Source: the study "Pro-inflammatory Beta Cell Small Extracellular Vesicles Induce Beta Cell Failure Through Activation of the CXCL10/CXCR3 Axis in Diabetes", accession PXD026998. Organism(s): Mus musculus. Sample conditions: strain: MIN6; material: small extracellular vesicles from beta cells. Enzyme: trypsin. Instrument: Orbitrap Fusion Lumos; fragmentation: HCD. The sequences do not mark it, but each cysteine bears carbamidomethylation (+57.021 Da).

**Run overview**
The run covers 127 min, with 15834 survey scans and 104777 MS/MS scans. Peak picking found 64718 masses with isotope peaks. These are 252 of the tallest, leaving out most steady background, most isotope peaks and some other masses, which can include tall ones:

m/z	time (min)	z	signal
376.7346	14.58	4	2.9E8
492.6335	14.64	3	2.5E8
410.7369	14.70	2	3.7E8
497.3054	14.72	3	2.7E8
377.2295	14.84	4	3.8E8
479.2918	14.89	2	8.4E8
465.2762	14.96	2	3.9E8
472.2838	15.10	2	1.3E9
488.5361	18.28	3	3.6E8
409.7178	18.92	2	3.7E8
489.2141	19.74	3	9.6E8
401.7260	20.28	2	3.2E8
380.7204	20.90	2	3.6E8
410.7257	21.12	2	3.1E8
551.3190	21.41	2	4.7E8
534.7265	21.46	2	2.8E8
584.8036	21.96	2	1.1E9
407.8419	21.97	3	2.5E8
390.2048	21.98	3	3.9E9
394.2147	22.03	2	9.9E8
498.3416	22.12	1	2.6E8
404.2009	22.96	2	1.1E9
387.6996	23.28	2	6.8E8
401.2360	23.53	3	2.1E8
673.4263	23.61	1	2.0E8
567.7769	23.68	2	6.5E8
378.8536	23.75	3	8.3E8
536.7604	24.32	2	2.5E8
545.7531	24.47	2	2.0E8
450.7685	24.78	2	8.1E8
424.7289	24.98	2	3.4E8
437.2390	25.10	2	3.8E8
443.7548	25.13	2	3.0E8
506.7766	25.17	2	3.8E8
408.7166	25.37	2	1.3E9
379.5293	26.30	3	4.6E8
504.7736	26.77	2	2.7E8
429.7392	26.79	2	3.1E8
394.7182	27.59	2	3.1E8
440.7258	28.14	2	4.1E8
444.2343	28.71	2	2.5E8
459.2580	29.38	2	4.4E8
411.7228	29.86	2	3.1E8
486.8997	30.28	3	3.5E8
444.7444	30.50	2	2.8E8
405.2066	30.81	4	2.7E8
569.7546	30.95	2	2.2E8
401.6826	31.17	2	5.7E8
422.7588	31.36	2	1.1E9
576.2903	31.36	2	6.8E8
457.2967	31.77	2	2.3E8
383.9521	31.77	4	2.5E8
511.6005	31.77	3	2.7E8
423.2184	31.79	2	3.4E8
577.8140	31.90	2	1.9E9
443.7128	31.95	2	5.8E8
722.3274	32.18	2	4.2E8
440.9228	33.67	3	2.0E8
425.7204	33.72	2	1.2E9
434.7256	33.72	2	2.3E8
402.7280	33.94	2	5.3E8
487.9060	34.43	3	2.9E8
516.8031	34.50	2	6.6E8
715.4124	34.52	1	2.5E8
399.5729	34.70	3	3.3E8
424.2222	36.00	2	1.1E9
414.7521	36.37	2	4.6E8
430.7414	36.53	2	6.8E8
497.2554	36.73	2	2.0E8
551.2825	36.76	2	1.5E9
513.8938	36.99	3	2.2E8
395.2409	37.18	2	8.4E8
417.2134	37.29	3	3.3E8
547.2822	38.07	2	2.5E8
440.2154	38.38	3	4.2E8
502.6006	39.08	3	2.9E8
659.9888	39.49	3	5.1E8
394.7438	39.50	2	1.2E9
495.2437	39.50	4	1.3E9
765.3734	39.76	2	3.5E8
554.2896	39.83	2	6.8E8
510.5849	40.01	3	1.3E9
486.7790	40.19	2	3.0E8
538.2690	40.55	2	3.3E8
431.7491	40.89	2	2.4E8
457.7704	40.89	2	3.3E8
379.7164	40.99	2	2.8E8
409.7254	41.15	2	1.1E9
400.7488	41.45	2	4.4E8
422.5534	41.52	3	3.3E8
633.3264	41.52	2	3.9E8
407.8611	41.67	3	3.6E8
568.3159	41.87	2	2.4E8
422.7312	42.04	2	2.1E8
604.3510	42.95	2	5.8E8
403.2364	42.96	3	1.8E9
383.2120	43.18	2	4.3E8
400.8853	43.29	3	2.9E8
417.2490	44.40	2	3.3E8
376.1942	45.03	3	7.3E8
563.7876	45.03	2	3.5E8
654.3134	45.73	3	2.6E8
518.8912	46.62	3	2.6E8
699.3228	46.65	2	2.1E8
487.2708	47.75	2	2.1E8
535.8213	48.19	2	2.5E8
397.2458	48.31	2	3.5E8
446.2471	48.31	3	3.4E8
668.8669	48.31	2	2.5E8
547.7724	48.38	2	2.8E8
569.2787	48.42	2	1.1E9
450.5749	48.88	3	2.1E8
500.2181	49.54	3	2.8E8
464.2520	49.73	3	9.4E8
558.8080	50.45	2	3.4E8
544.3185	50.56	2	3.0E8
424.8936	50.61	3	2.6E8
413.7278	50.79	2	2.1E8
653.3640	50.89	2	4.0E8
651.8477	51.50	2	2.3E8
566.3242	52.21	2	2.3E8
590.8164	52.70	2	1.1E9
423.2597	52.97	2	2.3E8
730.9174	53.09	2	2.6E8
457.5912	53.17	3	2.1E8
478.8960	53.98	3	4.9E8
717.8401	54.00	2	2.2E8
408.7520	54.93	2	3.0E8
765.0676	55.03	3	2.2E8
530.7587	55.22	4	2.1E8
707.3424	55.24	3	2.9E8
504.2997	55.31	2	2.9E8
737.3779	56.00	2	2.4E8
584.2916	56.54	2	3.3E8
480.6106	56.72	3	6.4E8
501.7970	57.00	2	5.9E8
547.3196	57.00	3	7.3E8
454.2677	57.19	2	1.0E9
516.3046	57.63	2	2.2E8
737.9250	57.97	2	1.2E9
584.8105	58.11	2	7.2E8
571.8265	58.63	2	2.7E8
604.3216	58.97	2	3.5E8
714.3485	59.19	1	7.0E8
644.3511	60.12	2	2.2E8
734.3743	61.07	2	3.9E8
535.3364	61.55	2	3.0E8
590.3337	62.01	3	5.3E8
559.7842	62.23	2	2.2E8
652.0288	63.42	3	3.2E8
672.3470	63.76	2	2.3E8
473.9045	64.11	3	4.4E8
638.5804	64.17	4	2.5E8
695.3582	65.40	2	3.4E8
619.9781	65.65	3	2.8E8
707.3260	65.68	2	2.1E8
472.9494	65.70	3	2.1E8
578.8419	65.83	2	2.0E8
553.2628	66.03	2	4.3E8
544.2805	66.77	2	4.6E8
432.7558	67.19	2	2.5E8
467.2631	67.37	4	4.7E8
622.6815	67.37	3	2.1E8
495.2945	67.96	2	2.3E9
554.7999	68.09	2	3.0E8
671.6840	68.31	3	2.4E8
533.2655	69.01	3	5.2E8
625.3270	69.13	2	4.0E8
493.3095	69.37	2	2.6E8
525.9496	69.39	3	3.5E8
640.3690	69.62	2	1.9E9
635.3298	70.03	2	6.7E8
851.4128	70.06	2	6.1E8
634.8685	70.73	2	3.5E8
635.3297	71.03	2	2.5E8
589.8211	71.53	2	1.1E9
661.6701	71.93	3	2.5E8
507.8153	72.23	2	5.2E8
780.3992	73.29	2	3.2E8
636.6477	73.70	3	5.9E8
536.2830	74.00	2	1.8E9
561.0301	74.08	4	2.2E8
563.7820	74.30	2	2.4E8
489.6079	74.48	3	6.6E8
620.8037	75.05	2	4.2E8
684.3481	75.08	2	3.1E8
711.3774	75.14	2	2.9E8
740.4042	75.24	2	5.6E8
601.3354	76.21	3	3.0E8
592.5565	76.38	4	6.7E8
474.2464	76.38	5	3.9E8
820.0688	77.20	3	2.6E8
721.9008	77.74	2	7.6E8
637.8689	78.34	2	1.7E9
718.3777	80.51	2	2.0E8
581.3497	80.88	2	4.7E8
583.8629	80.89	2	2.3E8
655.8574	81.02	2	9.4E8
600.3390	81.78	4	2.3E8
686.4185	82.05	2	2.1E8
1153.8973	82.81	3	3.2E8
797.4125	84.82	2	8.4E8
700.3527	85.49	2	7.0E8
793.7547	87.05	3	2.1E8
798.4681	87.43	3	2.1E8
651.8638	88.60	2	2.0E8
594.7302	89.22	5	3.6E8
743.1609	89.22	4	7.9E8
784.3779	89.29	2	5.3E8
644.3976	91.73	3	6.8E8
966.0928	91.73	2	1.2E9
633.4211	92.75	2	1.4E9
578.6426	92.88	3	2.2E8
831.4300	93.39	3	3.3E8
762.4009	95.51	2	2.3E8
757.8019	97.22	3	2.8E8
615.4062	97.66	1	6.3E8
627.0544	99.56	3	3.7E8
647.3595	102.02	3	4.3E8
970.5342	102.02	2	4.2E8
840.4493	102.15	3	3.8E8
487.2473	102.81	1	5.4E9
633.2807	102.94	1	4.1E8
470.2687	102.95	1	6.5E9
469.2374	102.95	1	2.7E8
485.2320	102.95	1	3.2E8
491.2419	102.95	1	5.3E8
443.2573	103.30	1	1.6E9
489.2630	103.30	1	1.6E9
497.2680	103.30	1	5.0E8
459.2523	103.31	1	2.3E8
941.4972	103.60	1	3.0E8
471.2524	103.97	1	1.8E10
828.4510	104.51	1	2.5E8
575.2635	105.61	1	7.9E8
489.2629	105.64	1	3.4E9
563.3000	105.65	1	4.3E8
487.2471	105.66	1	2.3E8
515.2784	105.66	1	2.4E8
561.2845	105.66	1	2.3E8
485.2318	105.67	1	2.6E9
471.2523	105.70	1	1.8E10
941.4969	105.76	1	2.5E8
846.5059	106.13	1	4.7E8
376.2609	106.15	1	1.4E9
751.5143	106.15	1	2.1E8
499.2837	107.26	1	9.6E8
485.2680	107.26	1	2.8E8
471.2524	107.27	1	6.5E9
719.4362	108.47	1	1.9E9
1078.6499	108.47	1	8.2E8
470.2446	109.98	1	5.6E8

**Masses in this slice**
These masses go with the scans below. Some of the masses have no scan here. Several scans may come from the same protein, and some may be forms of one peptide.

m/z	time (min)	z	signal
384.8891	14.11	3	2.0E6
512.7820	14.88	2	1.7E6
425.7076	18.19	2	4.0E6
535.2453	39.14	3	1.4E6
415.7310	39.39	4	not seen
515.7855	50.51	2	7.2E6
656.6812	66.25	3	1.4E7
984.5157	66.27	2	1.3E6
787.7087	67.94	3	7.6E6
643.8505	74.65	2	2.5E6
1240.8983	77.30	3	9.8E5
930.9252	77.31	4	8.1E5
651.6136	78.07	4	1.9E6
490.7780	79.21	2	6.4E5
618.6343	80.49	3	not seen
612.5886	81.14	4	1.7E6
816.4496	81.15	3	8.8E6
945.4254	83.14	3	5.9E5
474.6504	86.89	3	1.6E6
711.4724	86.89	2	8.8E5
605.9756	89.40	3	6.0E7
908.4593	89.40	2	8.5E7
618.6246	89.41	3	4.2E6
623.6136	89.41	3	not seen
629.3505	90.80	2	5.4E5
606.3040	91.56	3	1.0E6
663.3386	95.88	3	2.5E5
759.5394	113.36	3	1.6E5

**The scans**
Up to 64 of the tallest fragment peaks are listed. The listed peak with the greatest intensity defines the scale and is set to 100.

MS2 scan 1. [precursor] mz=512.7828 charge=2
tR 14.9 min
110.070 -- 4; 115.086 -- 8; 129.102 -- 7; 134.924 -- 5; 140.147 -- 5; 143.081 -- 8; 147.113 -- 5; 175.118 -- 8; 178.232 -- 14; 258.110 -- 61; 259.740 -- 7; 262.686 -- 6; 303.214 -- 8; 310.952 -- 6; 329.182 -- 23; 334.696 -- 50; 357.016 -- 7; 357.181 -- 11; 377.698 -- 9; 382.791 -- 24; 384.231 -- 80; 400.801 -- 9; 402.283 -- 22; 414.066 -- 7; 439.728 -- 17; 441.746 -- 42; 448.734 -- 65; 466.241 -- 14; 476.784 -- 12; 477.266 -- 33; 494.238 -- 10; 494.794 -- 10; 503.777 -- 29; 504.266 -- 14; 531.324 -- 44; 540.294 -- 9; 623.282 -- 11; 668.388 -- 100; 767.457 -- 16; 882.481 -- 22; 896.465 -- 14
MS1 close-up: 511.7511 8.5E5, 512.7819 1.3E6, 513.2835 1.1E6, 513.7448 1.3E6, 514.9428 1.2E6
Sequence: AADVHEVRK (0.99)
Labelled peaks:
Imm-H	110.070
a2	115.086
y1-H2O	129.102
b2	143.081
y1	147.113
b3	258.110
y2	303.214
a4	329.182
y5++	334.696
b4	357.181
y6++	384.231
y3	402.283
b8++	439.728
y7++	441.746
a5	466.241
y8++	477.266
b5	494.238
precursor-H2O++	503.777
precursor-NH3++	504.266
y4	531.324
b6	623.282
y5	668.388
y6	767.457
y7	882.481

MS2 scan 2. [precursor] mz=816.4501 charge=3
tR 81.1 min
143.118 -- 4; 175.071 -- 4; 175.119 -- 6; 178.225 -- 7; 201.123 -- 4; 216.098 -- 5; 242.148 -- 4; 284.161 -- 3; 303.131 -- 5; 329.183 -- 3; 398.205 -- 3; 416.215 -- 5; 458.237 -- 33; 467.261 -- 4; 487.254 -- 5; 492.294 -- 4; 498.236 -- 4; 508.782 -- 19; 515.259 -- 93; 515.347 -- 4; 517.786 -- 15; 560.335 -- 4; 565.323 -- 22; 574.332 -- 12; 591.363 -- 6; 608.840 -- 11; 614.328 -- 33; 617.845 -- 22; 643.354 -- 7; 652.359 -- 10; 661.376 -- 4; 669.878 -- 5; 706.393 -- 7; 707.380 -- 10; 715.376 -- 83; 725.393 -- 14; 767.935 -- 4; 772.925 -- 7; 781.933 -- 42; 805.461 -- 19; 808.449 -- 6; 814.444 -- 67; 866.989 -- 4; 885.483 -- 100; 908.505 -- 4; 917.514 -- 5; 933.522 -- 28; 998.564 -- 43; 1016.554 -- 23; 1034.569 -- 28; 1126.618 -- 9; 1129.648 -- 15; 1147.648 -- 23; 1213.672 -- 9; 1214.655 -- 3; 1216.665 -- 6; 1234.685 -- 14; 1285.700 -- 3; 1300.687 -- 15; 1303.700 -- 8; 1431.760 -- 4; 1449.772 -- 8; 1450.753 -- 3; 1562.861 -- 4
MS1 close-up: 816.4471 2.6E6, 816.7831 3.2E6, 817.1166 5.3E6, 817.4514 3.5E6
Sequence: AVLAHVDVQTLSSQLAVTVGPGER (0.99)
Labelled peaks:
a2	143.118
internal SS	175.071
y1	175.119
internal LS	201.123
internal SQ	216.098
internal QL	242.148
internal SSQ	303.131
internal VQT	329.183
internal LSSQ	416.215
y4	458.237
b9++	467.261
b5	492.294
y5-NH3	498.236
b10-H2O++	508.782
y5	515.259
b10++	517.786
b11-H2O++	565.323
b11++	574.332
b6	591.363
b12-H2O++	608.840
y6	614.328
b12++	617.845
b13-H2O++	652.359
b7	706.393
y7	715.376
b14++	725.393
b15-H2O++	772.925
b15++	781.933
b8	805.461
b16-H2O++	808.449
y8	814.444
b17++	866.989
y9	885.483
b18-H2O++	908.505
b18++	917.514
b9	933.522
y10	998.564
b10-H2O	1016.554
b10	1034.569
y11	1126.618
b11-H2O	1129.648
b11	1147.648
y12	1213.672
b12-H2O	1216.665
b12	1234.685
y13	1300.687
b13-H2O	1303.700
b14-H2O	1431.760
b14	1449.772
b15	1562.861

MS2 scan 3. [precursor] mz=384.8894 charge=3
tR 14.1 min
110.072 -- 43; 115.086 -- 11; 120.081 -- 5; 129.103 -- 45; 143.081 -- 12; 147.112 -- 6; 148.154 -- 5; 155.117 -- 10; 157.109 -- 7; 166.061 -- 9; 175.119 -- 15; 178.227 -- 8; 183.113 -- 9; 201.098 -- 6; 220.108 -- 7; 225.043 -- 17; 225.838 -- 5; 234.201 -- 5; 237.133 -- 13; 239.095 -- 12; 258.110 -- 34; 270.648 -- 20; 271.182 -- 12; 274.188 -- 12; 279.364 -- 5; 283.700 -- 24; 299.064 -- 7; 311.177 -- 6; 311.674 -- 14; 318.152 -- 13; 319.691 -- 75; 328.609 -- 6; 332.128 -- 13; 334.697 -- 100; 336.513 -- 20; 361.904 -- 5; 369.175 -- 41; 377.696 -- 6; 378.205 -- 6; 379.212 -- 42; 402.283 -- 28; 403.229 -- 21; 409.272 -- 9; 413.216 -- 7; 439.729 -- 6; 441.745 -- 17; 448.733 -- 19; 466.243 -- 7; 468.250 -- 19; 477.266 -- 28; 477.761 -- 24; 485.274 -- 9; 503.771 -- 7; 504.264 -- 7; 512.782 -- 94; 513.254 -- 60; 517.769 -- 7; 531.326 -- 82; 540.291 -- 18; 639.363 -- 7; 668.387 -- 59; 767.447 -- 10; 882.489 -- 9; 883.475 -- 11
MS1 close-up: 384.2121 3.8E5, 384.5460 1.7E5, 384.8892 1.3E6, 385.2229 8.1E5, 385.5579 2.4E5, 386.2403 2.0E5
Relative to scan 1, this peptide measures about 128.10 Da heavier. Shared peaks include scan 1's y3, y4, y5, y5++, y6, y7, y7++ and y8++. Shifted by that mass, divided by the ion's charge: that scan's b4 to 485.274 (b5 here), b8++ to 503.771 (b9++ here).
Sequence: KAADVHEVRK (0.99)
Labelled peaks:
Imm-H	110.072
internal AA-CO	115.086
y1-H2O	129.103
internal AA	143.081
y1	147.112
b2-NH3	183.113
internal VH	237.133
internal AAD	258.110
b6++	311.674
y5++	334.697
b4-NH3	369.175
precursor-NH3+++	379.212
y3	402.283
y7++	441.745
b5-NH3	468.250
y8++	477.266
b5	485.274
b9++	503.771
y9-NH3++	504.264
y9++	512.782
y4	531.326
y5	668.387
y6	767.447
y7	882.489

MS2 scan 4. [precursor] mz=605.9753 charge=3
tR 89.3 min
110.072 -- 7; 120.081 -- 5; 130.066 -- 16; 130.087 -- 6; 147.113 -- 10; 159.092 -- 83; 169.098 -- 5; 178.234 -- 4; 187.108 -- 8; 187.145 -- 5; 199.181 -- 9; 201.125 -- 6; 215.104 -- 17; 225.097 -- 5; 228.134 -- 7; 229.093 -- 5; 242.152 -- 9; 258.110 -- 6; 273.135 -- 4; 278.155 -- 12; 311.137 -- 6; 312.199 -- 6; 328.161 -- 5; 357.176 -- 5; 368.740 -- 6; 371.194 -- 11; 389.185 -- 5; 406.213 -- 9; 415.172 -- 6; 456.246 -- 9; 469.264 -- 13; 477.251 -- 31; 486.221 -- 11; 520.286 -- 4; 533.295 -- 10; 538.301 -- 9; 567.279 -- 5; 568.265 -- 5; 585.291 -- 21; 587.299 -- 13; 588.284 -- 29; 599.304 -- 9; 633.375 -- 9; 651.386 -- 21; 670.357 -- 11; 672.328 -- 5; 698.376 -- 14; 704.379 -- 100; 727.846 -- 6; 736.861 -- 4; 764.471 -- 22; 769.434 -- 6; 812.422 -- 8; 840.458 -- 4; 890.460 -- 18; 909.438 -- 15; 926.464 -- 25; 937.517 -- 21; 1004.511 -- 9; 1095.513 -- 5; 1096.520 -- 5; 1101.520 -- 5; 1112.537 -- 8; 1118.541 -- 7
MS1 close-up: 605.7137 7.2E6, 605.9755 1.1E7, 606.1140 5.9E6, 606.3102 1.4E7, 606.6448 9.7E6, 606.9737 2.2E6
Sequence: VDLQEINNWVQAQMK (0.99)
Labelled peaks:
y1-NH3	130.087
y1	147.113
Imm-W	159.092
a2	187.108
b2	215.104
internal IN	228.134
internal NN	229.093
internal LQ	242.152
internal QE	258.110
y2	278.155
internal QAQ	328.161
internal DLQ	357.176
internal LQE	371.194
y3-NH3	389.185
y3	406.213
internal NNW	415.172
b4	456.246
y4	477.251
internal DLQE	486.221
b5-H2O	567.279
b5-NH3	568.265
b5	585.291
y5-NH3	588.284
y11-NH3++	672.328
b6	698.376
y6	704.379
b7	812.422
y7	890.460
b8-NH3	909.438
b8	926.464
y8	1004.511
b9-NH3	1095.513
b9-NH3 iso1	1096.520
y9-NH3	1101.520
b9	1112.537
y9	1118.541

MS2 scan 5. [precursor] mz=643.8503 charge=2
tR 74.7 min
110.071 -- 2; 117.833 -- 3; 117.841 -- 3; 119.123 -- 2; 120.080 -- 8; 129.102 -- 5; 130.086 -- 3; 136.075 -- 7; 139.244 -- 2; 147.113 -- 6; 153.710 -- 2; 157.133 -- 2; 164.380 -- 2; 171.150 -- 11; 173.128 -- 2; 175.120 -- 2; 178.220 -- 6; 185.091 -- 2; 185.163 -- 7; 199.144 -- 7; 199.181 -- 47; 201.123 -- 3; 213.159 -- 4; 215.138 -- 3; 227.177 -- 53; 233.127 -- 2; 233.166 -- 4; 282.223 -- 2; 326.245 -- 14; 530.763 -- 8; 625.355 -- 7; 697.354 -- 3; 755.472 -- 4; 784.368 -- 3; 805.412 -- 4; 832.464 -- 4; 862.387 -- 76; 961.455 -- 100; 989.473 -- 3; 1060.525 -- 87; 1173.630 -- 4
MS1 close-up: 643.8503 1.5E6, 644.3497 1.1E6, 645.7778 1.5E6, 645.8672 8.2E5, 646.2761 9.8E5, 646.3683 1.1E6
Sequence: ILVVADN(deam)NKDGK (0.35); alternatively ILVVADNN(deam)KDGK (0.30); alternatively another sequence or form (0.35)
Labelled peaks (first sequence):
y1-H2O	129.102
y1-NH3	130.086
y1	147.113
internal VV-CO	171.150
internal LV-CO	185.163
internal VV	199.144
a2	199.181
internal LV	213.159
b2	227.177
b3	326.245
y10++	530.763
y8	862.387
y9	961.455
y10	1060.525
y11	1173.630

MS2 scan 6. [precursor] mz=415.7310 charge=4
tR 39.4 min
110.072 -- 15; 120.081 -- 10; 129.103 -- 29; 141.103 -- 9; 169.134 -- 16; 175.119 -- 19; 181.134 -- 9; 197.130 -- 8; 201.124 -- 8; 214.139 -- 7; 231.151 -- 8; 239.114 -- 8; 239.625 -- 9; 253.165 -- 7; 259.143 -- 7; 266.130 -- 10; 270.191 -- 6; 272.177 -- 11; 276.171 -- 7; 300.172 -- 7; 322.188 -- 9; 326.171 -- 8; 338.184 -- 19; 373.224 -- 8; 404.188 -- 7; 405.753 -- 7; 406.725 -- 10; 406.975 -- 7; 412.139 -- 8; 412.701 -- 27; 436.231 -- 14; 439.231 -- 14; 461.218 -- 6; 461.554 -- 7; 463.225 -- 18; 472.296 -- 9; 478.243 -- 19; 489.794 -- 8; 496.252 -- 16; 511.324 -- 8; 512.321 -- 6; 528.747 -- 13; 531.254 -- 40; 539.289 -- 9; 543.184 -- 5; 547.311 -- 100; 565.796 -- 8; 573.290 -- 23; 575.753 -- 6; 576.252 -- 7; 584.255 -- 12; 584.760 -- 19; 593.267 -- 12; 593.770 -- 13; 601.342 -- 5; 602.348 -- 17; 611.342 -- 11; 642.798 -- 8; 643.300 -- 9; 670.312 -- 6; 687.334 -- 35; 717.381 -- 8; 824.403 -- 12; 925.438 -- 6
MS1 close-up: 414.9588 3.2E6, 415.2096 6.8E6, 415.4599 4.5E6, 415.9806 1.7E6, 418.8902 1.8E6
Sequence: LRLEAARPADAGTYR (0.99)
Labelled peaks:
y1	175.119
y4-H2O++	239.625
b2-NH3	253.165
b2	270.191
y2	338.184
b7++	405.753
y3	439.231
y4-H2O	478.243
b9++	489.794
y4	496.252
b4	512.321
b10++	547.311
y11-H2O++	565.796
b12++	611.342

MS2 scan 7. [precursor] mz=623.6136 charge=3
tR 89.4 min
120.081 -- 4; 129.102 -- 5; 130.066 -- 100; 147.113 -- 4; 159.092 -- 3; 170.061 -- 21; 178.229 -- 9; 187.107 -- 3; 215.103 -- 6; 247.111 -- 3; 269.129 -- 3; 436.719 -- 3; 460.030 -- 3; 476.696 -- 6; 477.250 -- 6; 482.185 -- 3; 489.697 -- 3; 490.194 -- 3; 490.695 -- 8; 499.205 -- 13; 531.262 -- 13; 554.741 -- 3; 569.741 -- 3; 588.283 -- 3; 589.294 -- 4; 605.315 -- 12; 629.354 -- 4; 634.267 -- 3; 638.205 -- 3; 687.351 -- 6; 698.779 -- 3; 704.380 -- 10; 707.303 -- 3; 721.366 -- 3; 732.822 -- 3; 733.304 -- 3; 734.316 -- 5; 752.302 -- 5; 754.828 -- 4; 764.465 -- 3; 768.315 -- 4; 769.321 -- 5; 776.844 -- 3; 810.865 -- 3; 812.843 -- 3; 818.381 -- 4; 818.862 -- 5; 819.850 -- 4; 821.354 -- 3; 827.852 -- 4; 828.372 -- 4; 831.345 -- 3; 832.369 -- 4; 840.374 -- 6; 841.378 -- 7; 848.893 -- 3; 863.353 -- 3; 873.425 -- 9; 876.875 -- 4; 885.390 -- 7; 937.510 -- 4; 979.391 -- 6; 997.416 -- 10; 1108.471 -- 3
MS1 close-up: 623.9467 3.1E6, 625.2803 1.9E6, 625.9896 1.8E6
Compared with scan 4, the neutral mass is about 52.91 Da heavier. The peaks in common include that scan's b2, y1, y4 and y6. Moved by the same mass: scan 4's b5 to 638.205, b8 to 979.391.
Sequence: VDLQEINNWVQAQMK with an iron(III) ion in place of three protons (+52.911 Da) (unlocalised) (0.90)
Labelled peaks:
y1-H2O	129.102
y1	147.113
Imm-W	159.092
a2	187.107
b2	215.103
y4	477.250
y5-NH3	588.283
y5	605.315
b5	638.205
y6-NH3	687.351
y11-NH3++	698.779
y6	704.380
y11++	707.303
y13-H2O++	818.862
y13++	827.852
y7-NH3	873.425
y14-NH3++	876.875
y14++	885.390
b8	979.391

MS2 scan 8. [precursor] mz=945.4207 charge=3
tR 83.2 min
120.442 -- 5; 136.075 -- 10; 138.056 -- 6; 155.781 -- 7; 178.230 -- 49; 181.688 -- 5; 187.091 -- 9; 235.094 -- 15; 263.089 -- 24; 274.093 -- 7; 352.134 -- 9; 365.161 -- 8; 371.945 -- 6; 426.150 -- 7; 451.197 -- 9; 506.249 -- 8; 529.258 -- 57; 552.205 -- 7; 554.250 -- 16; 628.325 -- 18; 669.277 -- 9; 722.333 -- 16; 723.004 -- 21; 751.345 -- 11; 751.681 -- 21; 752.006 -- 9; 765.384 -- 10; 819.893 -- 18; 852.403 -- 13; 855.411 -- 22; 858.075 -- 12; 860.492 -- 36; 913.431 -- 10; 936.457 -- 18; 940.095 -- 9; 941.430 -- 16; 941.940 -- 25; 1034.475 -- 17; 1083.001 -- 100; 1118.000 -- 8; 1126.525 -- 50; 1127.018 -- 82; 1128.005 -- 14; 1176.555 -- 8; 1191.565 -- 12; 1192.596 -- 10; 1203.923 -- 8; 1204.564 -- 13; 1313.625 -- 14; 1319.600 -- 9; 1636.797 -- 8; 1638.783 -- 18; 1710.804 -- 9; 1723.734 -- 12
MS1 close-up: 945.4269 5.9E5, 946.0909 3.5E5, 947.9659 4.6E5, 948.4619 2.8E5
Sequence: unidentified

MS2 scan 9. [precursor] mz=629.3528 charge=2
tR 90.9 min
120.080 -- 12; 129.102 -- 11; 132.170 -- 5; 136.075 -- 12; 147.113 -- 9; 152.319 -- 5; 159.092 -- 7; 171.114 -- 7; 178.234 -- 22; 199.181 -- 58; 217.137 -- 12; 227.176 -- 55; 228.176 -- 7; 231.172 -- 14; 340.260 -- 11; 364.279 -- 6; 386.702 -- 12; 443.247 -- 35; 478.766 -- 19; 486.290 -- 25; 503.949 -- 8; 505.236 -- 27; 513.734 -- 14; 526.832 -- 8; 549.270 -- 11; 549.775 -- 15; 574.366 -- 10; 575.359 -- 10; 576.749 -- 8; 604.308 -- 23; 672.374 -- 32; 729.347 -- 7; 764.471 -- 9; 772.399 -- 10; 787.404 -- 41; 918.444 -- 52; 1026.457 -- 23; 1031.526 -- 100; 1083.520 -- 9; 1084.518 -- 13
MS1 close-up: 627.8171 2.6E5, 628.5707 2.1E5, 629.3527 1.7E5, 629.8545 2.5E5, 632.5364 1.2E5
Sequence: LLLMDWPELK (0.99)
Labelled peaks:
y1-H2O	129.102
y1	147.113
Imm-W	159.092
a2	199.181
b2	227.176
b3	340.260
y4	486.290
y5	672.374
y6	787.404
y7	918.444
y8	1031.526

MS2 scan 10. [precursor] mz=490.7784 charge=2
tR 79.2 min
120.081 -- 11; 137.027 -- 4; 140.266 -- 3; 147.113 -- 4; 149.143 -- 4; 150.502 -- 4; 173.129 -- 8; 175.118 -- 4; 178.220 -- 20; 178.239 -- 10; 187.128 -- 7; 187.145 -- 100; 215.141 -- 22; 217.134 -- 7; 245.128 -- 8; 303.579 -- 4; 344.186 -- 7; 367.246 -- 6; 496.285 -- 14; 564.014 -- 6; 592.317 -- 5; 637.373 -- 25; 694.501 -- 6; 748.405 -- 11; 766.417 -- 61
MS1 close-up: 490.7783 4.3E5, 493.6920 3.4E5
Sequence: TLEFPFVK (0.45); alternatively another sequence or form (0.55)
Labelled peaks:
Imm-F	120.081
y1	147.113
a2	187.145
b2	215.141
internal FP-CO	217.134
internal FP	245.128
b3	344.186
y5	637.373
y6-H2O	748.405
y6	766.417

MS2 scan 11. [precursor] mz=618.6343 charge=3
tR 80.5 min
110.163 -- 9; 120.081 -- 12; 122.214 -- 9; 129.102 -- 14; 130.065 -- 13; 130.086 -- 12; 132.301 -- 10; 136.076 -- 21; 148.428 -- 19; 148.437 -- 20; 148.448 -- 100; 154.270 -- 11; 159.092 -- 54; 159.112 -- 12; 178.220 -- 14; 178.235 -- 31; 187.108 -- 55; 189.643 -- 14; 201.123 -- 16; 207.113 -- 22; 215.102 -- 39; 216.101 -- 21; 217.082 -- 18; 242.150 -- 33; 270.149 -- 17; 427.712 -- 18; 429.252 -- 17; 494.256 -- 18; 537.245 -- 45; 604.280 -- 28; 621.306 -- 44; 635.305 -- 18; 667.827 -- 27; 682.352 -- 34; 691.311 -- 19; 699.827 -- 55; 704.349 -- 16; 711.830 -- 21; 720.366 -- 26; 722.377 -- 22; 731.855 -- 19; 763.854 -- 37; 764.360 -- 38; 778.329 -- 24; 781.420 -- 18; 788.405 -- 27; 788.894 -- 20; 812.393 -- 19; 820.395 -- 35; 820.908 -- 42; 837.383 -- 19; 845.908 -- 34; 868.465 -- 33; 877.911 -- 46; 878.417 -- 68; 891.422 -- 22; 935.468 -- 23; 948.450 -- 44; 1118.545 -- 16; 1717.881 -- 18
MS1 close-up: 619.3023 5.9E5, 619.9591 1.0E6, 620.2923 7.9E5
Against scan 7, this peptide measures about 14.94 Da lighter. The peaks in common include scan 7's b2. Shifted by that mass, divided by the ion's charge: scan 7's y11++ to 699.827, y13++ to 820.395, y14++ to 877.911.
Sequence: VDLQEINNWVQAQM(ox)K + a sodium ion in place of a proton (+21.982 Da) (site open) (0.90)
Labelled peaks:
y1-H2O	129.102
y1-NH3	130.086
Imm-W	159.092
a2	187.108
b2	215.102
y5-NH3	604.280
y5	621.306
y11-CH4SO++	667.827
y11-NH3++	691.311
y11++	699.827
b6	720.366
y12-CH4SO++	731.855
y12++	763.854
y12++ iso1	764.360
y13++	820.395
y14-CH4SO++	845.908
y14++	877.911
y14++ iso1	878.417
b8	948.450

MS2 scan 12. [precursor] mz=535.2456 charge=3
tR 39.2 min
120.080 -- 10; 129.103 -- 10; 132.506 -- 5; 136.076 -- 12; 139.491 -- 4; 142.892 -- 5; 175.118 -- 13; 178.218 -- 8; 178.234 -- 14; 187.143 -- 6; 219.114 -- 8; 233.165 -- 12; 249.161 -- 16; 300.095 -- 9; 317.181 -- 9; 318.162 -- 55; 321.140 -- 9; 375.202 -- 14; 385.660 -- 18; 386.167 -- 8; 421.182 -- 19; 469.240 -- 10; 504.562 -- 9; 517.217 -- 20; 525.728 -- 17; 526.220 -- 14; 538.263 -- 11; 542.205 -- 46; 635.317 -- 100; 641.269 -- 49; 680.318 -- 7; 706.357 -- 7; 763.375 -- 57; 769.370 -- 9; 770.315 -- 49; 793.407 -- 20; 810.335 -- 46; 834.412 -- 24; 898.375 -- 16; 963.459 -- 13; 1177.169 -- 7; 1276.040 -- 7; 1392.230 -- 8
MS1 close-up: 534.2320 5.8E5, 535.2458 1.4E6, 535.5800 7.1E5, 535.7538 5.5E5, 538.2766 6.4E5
Sequence: HSDMAVEAGAPYAER (0.99)
Labelled peaks:
Imm-Y	136.076
y1	175.118
y5++	318.162
b6++	321.140
y3	375.202
b7++	385.660
b8++	421.182
y4	538.263
b5	542.205
y5	635.317
b6	641.269
y6	706.357
y7	763.375
b7	770.315
y8	834.412
b9	898.375
y9	963.459

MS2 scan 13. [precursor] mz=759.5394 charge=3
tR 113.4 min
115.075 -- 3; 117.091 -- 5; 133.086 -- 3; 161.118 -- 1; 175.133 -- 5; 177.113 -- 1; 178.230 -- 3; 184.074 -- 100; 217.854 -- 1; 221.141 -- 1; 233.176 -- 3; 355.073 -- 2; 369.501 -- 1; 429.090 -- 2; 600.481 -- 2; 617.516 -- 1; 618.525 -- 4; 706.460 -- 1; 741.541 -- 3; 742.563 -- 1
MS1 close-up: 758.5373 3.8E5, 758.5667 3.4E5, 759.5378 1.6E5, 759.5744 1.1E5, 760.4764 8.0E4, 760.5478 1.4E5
Sequence: none found

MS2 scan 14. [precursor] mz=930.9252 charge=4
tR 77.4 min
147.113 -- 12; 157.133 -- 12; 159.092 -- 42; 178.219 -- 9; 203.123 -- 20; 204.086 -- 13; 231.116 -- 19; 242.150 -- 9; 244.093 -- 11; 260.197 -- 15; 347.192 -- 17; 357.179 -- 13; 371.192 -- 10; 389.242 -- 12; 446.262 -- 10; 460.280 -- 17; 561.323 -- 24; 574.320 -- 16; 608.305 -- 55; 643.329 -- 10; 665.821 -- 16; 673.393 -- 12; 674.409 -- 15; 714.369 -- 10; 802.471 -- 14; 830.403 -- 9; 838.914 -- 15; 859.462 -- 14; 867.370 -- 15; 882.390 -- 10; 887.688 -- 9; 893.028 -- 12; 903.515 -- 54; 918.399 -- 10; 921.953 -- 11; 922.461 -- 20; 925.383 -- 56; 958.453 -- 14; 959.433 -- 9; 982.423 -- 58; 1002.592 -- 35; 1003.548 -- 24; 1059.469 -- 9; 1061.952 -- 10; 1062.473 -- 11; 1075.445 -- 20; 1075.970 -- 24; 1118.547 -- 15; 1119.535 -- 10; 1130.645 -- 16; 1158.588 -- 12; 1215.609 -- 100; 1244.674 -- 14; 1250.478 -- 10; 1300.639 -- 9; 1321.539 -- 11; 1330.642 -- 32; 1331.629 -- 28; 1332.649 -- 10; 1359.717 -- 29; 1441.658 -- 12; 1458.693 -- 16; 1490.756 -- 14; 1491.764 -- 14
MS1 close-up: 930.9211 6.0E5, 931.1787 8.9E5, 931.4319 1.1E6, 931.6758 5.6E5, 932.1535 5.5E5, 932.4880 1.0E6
Sequence: MVVGGAQAGDSGTYHCTAAEWIQDPDGSWVQVAEK (0.90)
Labelled peaks:
y1	147.113
Imm-W	159.092
a2	203.123
b2	231.116
internal QD	244.093
y3	347.192
internal IQD	357.179
y4	446.262
y5	574.320
y11++	608.305
b7	643.329
y12++	665.821
y6	673.393
b8	714.369
y7	859.462
b18++	882.390
b20++	982.423
b21++	1075.445
y10	1118.547
y11	1215.609
y12	1330.642
y13-NH3	1441.658
y13	1458.693
Probable second peptide in the scan: AIGEMDNQVTQLTAELK, charge 2, m/z 930.98; its peaks: b3 242.150, y2 260.197, b4 371.192, y3 389.242, y4 460.280, y5 561.323, y6 674.409, y7 802.471, y8 903.515, y9 1002.592, y10 1130.645, y12 1359.717, y13 1490.756

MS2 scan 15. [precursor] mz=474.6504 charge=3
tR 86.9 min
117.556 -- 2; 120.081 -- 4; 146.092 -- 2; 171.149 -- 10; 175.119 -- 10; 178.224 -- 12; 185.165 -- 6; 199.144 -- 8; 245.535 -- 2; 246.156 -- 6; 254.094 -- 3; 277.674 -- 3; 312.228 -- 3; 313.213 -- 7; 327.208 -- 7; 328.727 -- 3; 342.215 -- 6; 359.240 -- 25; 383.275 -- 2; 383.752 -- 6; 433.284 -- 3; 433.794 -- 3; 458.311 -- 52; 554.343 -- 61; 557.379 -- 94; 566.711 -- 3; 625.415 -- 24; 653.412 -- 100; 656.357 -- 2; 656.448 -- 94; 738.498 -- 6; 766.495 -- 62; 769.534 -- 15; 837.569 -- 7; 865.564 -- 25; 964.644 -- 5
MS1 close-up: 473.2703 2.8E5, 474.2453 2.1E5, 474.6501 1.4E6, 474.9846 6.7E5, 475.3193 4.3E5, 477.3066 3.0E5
Sequence: RLLGNVLVVVLAR (0.99)
Labelled peaks:
internal VV-CO	171.149
y1	175.119
internal VV	199.144
y2	246.156
b5++	277.674
internal VLV	312.228
b6++	327.208
y6++	328.727
y3-NH3	342.215
y3	359.240
b3	383.275
b7++	383.752
b8++	433.284
y4	458.311
b5	554.343
y5	557.379
a6	625.415
b6	653.412
y6	656.448
a7	738.498
b7	766.495
y7	769.534
a8	837.569
b8	865.564
b9	964.644

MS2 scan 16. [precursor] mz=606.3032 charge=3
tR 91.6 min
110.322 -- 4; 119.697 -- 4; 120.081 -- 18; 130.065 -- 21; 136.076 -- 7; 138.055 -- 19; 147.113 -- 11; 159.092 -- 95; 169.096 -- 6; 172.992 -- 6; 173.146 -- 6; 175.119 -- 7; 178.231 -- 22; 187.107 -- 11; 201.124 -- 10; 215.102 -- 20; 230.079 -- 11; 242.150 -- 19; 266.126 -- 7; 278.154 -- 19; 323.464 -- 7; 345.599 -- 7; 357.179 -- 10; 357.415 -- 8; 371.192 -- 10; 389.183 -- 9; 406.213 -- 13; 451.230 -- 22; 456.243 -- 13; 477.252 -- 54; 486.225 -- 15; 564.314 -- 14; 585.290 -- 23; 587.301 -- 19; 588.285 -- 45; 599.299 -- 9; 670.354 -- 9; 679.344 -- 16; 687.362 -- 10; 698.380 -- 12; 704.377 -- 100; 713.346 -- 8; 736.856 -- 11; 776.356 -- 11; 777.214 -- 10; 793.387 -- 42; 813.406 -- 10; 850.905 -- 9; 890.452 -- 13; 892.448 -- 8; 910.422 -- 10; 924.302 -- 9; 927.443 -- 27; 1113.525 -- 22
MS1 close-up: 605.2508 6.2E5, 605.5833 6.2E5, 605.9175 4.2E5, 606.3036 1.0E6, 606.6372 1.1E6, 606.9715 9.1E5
Against scan 4, this peptide measures about 0.98 Da heavier. Recurring here: that scan's b5, b6, y1, y2, y3, y4, y6 and y7. Moved by the same mass: that scan's b7 to 813.406, b8 to 927.443, b9 to 1113.525.
Sequence: VDLQEIN(deam)NWVQAQMK (0.65); alternatively VDLQEINN(deam)WVQAQMK (0.30)
Labelled peaks (first sequence):
y1	147.113
Imm-W	159.092
a2	187.107
b2	215.102
internal N(deam)N	230.079
internal LQ	242.150
y2	278.154
internal DLQ	357.179
internal LQE	371.192
y3-NH3	389.183
y3	406.213
b4	456.243
y4	477.252
b5	585.290
y5-NH3	588.285
b6	698.380
y6	704.377
y12-NH3++	736.856
y13-NH3++	793.387
b7	813.406
y14-NH3++	850.905
y7	890.452
b8-NH3	910.422
b8	927.443
b9	1113.525

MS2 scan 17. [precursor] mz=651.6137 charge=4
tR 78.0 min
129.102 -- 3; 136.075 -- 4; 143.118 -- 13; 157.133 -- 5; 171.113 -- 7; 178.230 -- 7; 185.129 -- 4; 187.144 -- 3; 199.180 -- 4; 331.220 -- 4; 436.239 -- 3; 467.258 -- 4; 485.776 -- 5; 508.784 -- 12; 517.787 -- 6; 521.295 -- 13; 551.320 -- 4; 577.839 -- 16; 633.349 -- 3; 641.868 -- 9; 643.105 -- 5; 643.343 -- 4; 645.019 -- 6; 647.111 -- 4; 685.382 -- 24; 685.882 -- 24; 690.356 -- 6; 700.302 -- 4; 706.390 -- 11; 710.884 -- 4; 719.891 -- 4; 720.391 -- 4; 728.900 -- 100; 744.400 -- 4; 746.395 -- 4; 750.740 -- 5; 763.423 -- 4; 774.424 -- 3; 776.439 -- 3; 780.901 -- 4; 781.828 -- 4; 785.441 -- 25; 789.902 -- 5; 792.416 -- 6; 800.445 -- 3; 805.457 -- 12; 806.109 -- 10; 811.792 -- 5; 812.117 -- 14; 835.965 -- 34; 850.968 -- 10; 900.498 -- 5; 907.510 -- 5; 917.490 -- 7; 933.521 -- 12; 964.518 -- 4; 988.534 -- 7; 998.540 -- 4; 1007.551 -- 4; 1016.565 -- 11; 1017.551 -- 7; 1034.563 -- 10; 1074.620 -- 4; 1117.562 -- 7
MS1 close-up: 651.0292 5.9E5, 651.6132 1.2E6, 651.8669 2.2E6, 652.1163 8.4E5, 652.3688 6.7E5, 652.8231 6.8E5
Against scan 2, the neutral mass is about 156.10 Da heavier. Recurring here: scan 2's b7, b8, b9, b9++, b10 and b10++. Shifted by that mass: that scan's y1 to 331.220 (y2 here).
Sequence: AVLAHVDVQTLSSQLAVTVGPGERR (0.99)
Labelled peaks:
a2	143.118
internal LA-CO	157.133
b2	171.113
internal LA	185.129
y2	331.220
y8++	436.239
b9++	467.258
y9++	485.776
b10-H2O++	508.784
b10++	517.787
y10++	521.295
y11++	577.839
y18+++	633.349
y12++	641.868
precursor-H2O++++	647.111
y13++	685.382
y13++ iso1	685.882
b7	706.390
y14-H2O++	719.891
y14-NH3++	720.391
y14++	728.900
y15-H2O++	776.439
y15++	785.441
b8	805.457
y16++	835.965
b9	933.521
y19-NH3++	998.540
b10-H2O	1016.565
b10-NH3	1017.551
b10	1034.563

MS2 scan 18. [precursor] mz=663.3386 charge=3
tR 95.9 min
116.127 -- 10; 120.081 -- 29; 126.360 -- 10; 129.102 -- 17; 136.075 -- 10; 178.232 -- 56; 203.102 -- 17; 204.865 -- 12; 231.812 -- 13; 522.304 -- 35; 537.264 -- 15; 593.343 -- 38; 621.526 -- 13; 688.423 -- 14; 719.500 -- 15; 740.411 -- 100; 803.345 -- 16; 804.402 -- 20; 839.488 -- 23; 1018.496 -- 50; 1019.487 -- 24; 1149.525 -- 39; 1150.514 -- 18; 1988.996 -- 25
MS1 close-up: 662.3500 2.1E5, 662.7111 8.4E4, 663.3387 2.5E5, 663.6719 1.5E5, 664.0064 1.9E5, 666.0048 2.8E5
Sequence: KFGVEQDVDMVFASFIR (0.90)
Labelled peaks:
Imm-F	120.081
y4	522.304
y5	593.343
y6	740.411
b7	804.402
y7	839.488
b9	1018.496
b10	1149.525

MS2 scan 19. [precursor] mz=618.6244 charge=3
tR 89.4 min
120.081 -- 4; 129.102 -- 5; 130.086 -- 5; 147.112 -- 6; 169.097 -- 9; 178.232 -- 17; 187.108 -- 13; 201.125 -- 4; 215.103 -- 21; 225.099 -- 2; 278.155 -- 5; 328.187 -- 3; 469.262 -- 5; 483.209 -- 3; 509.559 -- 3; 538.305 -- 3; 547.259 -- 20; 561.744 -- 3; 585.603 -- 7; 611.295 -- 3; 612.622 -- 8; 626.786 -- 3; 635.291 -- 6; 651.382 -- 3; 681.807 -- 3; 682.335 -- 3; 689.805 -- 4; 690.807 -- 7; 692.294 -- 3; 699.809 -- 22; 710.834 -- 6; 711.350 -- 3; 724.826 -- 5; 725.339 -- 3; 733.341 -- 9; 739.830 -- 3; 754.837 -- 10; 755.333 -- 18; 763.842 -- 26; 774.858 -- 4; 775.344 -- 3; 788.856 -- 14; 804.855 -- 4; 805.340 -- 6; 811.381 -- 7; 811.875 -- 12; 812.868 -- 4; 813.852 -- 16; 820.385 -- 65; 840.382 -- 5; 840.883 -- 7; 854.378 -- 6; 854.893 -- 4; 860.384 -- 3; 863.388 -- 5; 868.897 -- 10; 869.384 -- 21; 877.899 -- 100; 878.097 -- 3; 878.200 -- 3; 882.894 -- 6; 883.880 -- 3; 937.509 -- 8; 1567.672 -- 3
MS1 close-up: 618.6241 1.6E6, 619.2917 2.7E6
Sequence: VDLQEINNWVQAQMK with a calcium ion in place of two protons (+37.947 Da) (unlocalised) (0.40); alternatively another sequence or form (0.60)
Labelled peaks:
y1-H2O	129.102
y1-NH3	130.086
y1	147.112
a2	187.108
b2	215.103
y2	278.155
b3	328.187
y13+++	547.259
y14+++	585.603
precursor-H2O+++	612.622
y11-H2O++	690.807
y11++	699.809
y12-H2O++	754.837
y12-NH3++	755.333
y12++	763.842
y13-H2O++	811.381
y13-NH3++	811.875
y13++	820.385
y14-H2O++	868.897
y14-NH3++	869.384
y14++	877.899

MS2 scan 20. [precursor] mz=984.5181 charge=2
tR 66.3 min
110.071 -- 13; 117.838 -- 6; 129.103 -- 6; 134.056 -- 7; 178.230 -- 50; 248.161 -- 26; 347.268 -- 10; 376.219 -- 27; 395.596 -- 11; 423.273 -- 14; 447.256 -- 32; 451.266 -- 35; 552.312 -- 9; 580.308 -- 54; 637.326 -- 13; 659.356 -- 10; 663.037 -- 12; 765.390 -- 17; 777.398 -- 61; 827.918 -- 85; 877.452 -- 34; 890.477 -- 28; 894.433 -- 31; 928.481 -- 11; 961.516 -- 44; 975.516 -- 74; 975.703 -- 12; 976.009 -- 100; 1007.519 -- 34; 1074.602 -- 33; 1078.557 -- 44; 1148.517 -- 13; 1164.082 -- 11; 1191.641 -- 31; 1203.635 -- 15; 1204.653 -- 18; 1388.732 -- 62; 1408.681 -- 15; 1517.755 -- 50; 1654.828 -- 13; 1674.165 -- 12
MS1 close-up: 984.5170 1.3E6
Sequence: LTVHEGQELALGCLAQTK (0.99)
Labelled peaks:
Imm-H	110.071
y1-H2O	129.103
y2	248.161
y3	376.219
a4	423.273
y4	447.256
b4	451.266
a5	552.312
b5	580.308
b6	637.326
b7	765.390
y7	777.398
y15++	827.918
y16++	877.452
y8	890.477
b8	894.433
y9	961.516
precursor-H2O++	975.516
precursor-NH3++	976.009
b9	1007.519
y10	1074.602
b10	1078.557
b11	1191.641
y11	1203.635
y13	1388.732
b13	1408.681
y14	1517.755
y15	1654.828

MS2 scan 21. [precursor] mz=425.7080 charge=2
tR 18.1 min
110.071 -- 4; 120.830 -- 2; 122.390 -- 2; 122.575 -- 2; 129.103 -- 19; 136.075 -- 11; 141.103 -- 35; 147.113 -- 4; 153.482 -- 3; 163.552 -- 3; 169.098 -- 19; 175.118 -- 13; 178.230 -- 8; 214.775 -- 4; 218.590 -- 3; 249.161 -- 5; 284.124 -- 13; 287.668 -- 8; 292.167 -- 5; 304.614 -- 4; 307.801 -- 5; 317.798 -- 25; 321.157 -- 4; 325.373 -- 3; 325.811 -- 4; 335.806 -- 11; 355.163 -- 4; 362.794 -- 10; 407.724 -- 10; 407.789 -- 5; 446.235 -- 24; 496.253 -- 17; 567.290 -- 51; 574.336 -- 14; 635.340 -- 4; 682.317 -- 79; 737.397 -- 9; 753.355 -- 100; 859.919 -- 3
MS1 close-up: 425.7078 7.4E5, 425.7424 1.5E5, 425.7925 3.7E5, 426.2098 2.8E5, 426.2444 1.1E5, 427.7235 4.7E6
Sequence: PADAGTYR (0.99)
Labelled peaks:
Imm-Y	136.075
a2	141.103
b2	169.098
y1	175.118
b3	284.124
y2-NH3	321.157
b4	355.163
y4	496.253
y5	567.290
y6	682.317
y7	753.355

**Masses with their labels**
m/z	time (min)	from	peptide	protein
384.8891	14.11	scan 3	KAADVHEVRK	Pkm
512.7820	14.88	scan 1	AADVHEVRK	Pkm
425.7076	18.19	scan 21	PADAGTYR	Igsf8
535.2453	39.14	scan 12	HSDMAVEAGAPYAER	a variant or close relative of Igsf8
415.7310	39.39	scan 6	LRLEAARPADAGTYR	Igsf8
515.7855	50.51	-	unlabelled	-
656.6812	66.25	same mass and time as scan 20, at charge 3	LTVHEGQELALGCLAQTK	Igsf8
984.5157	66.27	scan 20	LTVHEGQELALGCLAQTK	Igsf8
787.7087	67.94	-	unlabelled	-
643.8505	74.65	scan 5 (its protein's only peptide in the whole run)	ILVVADN(deam)NKDGK (only a guess)	Pls1, if the peptide is right (rests on one peptide)
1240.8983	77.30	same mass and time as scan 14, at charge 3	MVVGGAQAGDSGTYHCTAAEWIQDPDGSWVQVAEK	Igsf8
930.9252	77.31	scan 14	MVVGGAQAGDSGTYHCTAAEWIQDPDGSWVQVAEK	Igsf8
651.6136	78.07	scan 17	AVLAHVDVQTLSSQLAVTVGPGERR	Igsf8
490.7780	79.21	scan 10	TLEFPFVK (only a guess)	Smchd1, if the peptide is right
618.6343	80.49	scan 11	VDLQEINNWVQAQM(ox)K with a sodium ion in place of a proton (+21.982 Da) (unlocalised)	-
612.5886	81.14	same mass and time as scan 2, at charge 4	AVLAHVDVQTLSSQLAVTVGPGER	Igsf8
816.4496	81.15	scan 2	AVLAHVDVQTLSSQLAVTVGPGER	Igsf8
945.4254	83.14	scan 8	unlabelled	-
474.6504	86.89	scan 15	RLLGNVLVVVLAR	-
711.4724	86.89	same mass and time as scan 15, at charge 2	RLLGNVLVVVLAR	-
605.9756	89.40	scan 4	VDLQEINNWVQAQMK	-
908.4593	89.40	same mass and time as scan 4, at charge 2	VDLQEINNWVQAQMK	-
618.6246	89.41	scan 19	VDLQEINNWVQAQMK and a calcium ion in place of two protons (+37.947 Da), position not fixed by the fragments (only a guess)	-
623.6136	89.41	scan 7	VDLQEINNWVQAQMK with an iron(III) ion in place of three protons (+52.911 Da) (unlocalised)	-
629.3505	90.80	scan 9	LLLMDWPELK	Smchd1
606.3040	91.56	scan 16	VDLQEIN(deam)NWVQAQMK (site uncertain)	-
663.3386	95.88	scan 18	KFGVEQDVDMVFASFIR	Pkm
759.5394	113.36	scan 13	unlabelled	-

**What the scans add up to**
- Scans 1, 3 and 18: 3 peptides of Pyruvate kinase PKM (Pkm, P52480). These scans cover residues 230-256 of its 531 residues.
- Scans 2, 6, 12, 14, 17, 20 and 21: 7 peptides of Immunoglobulin superfamily member 8 (Igsf8, Q8R366) or of its close relatives.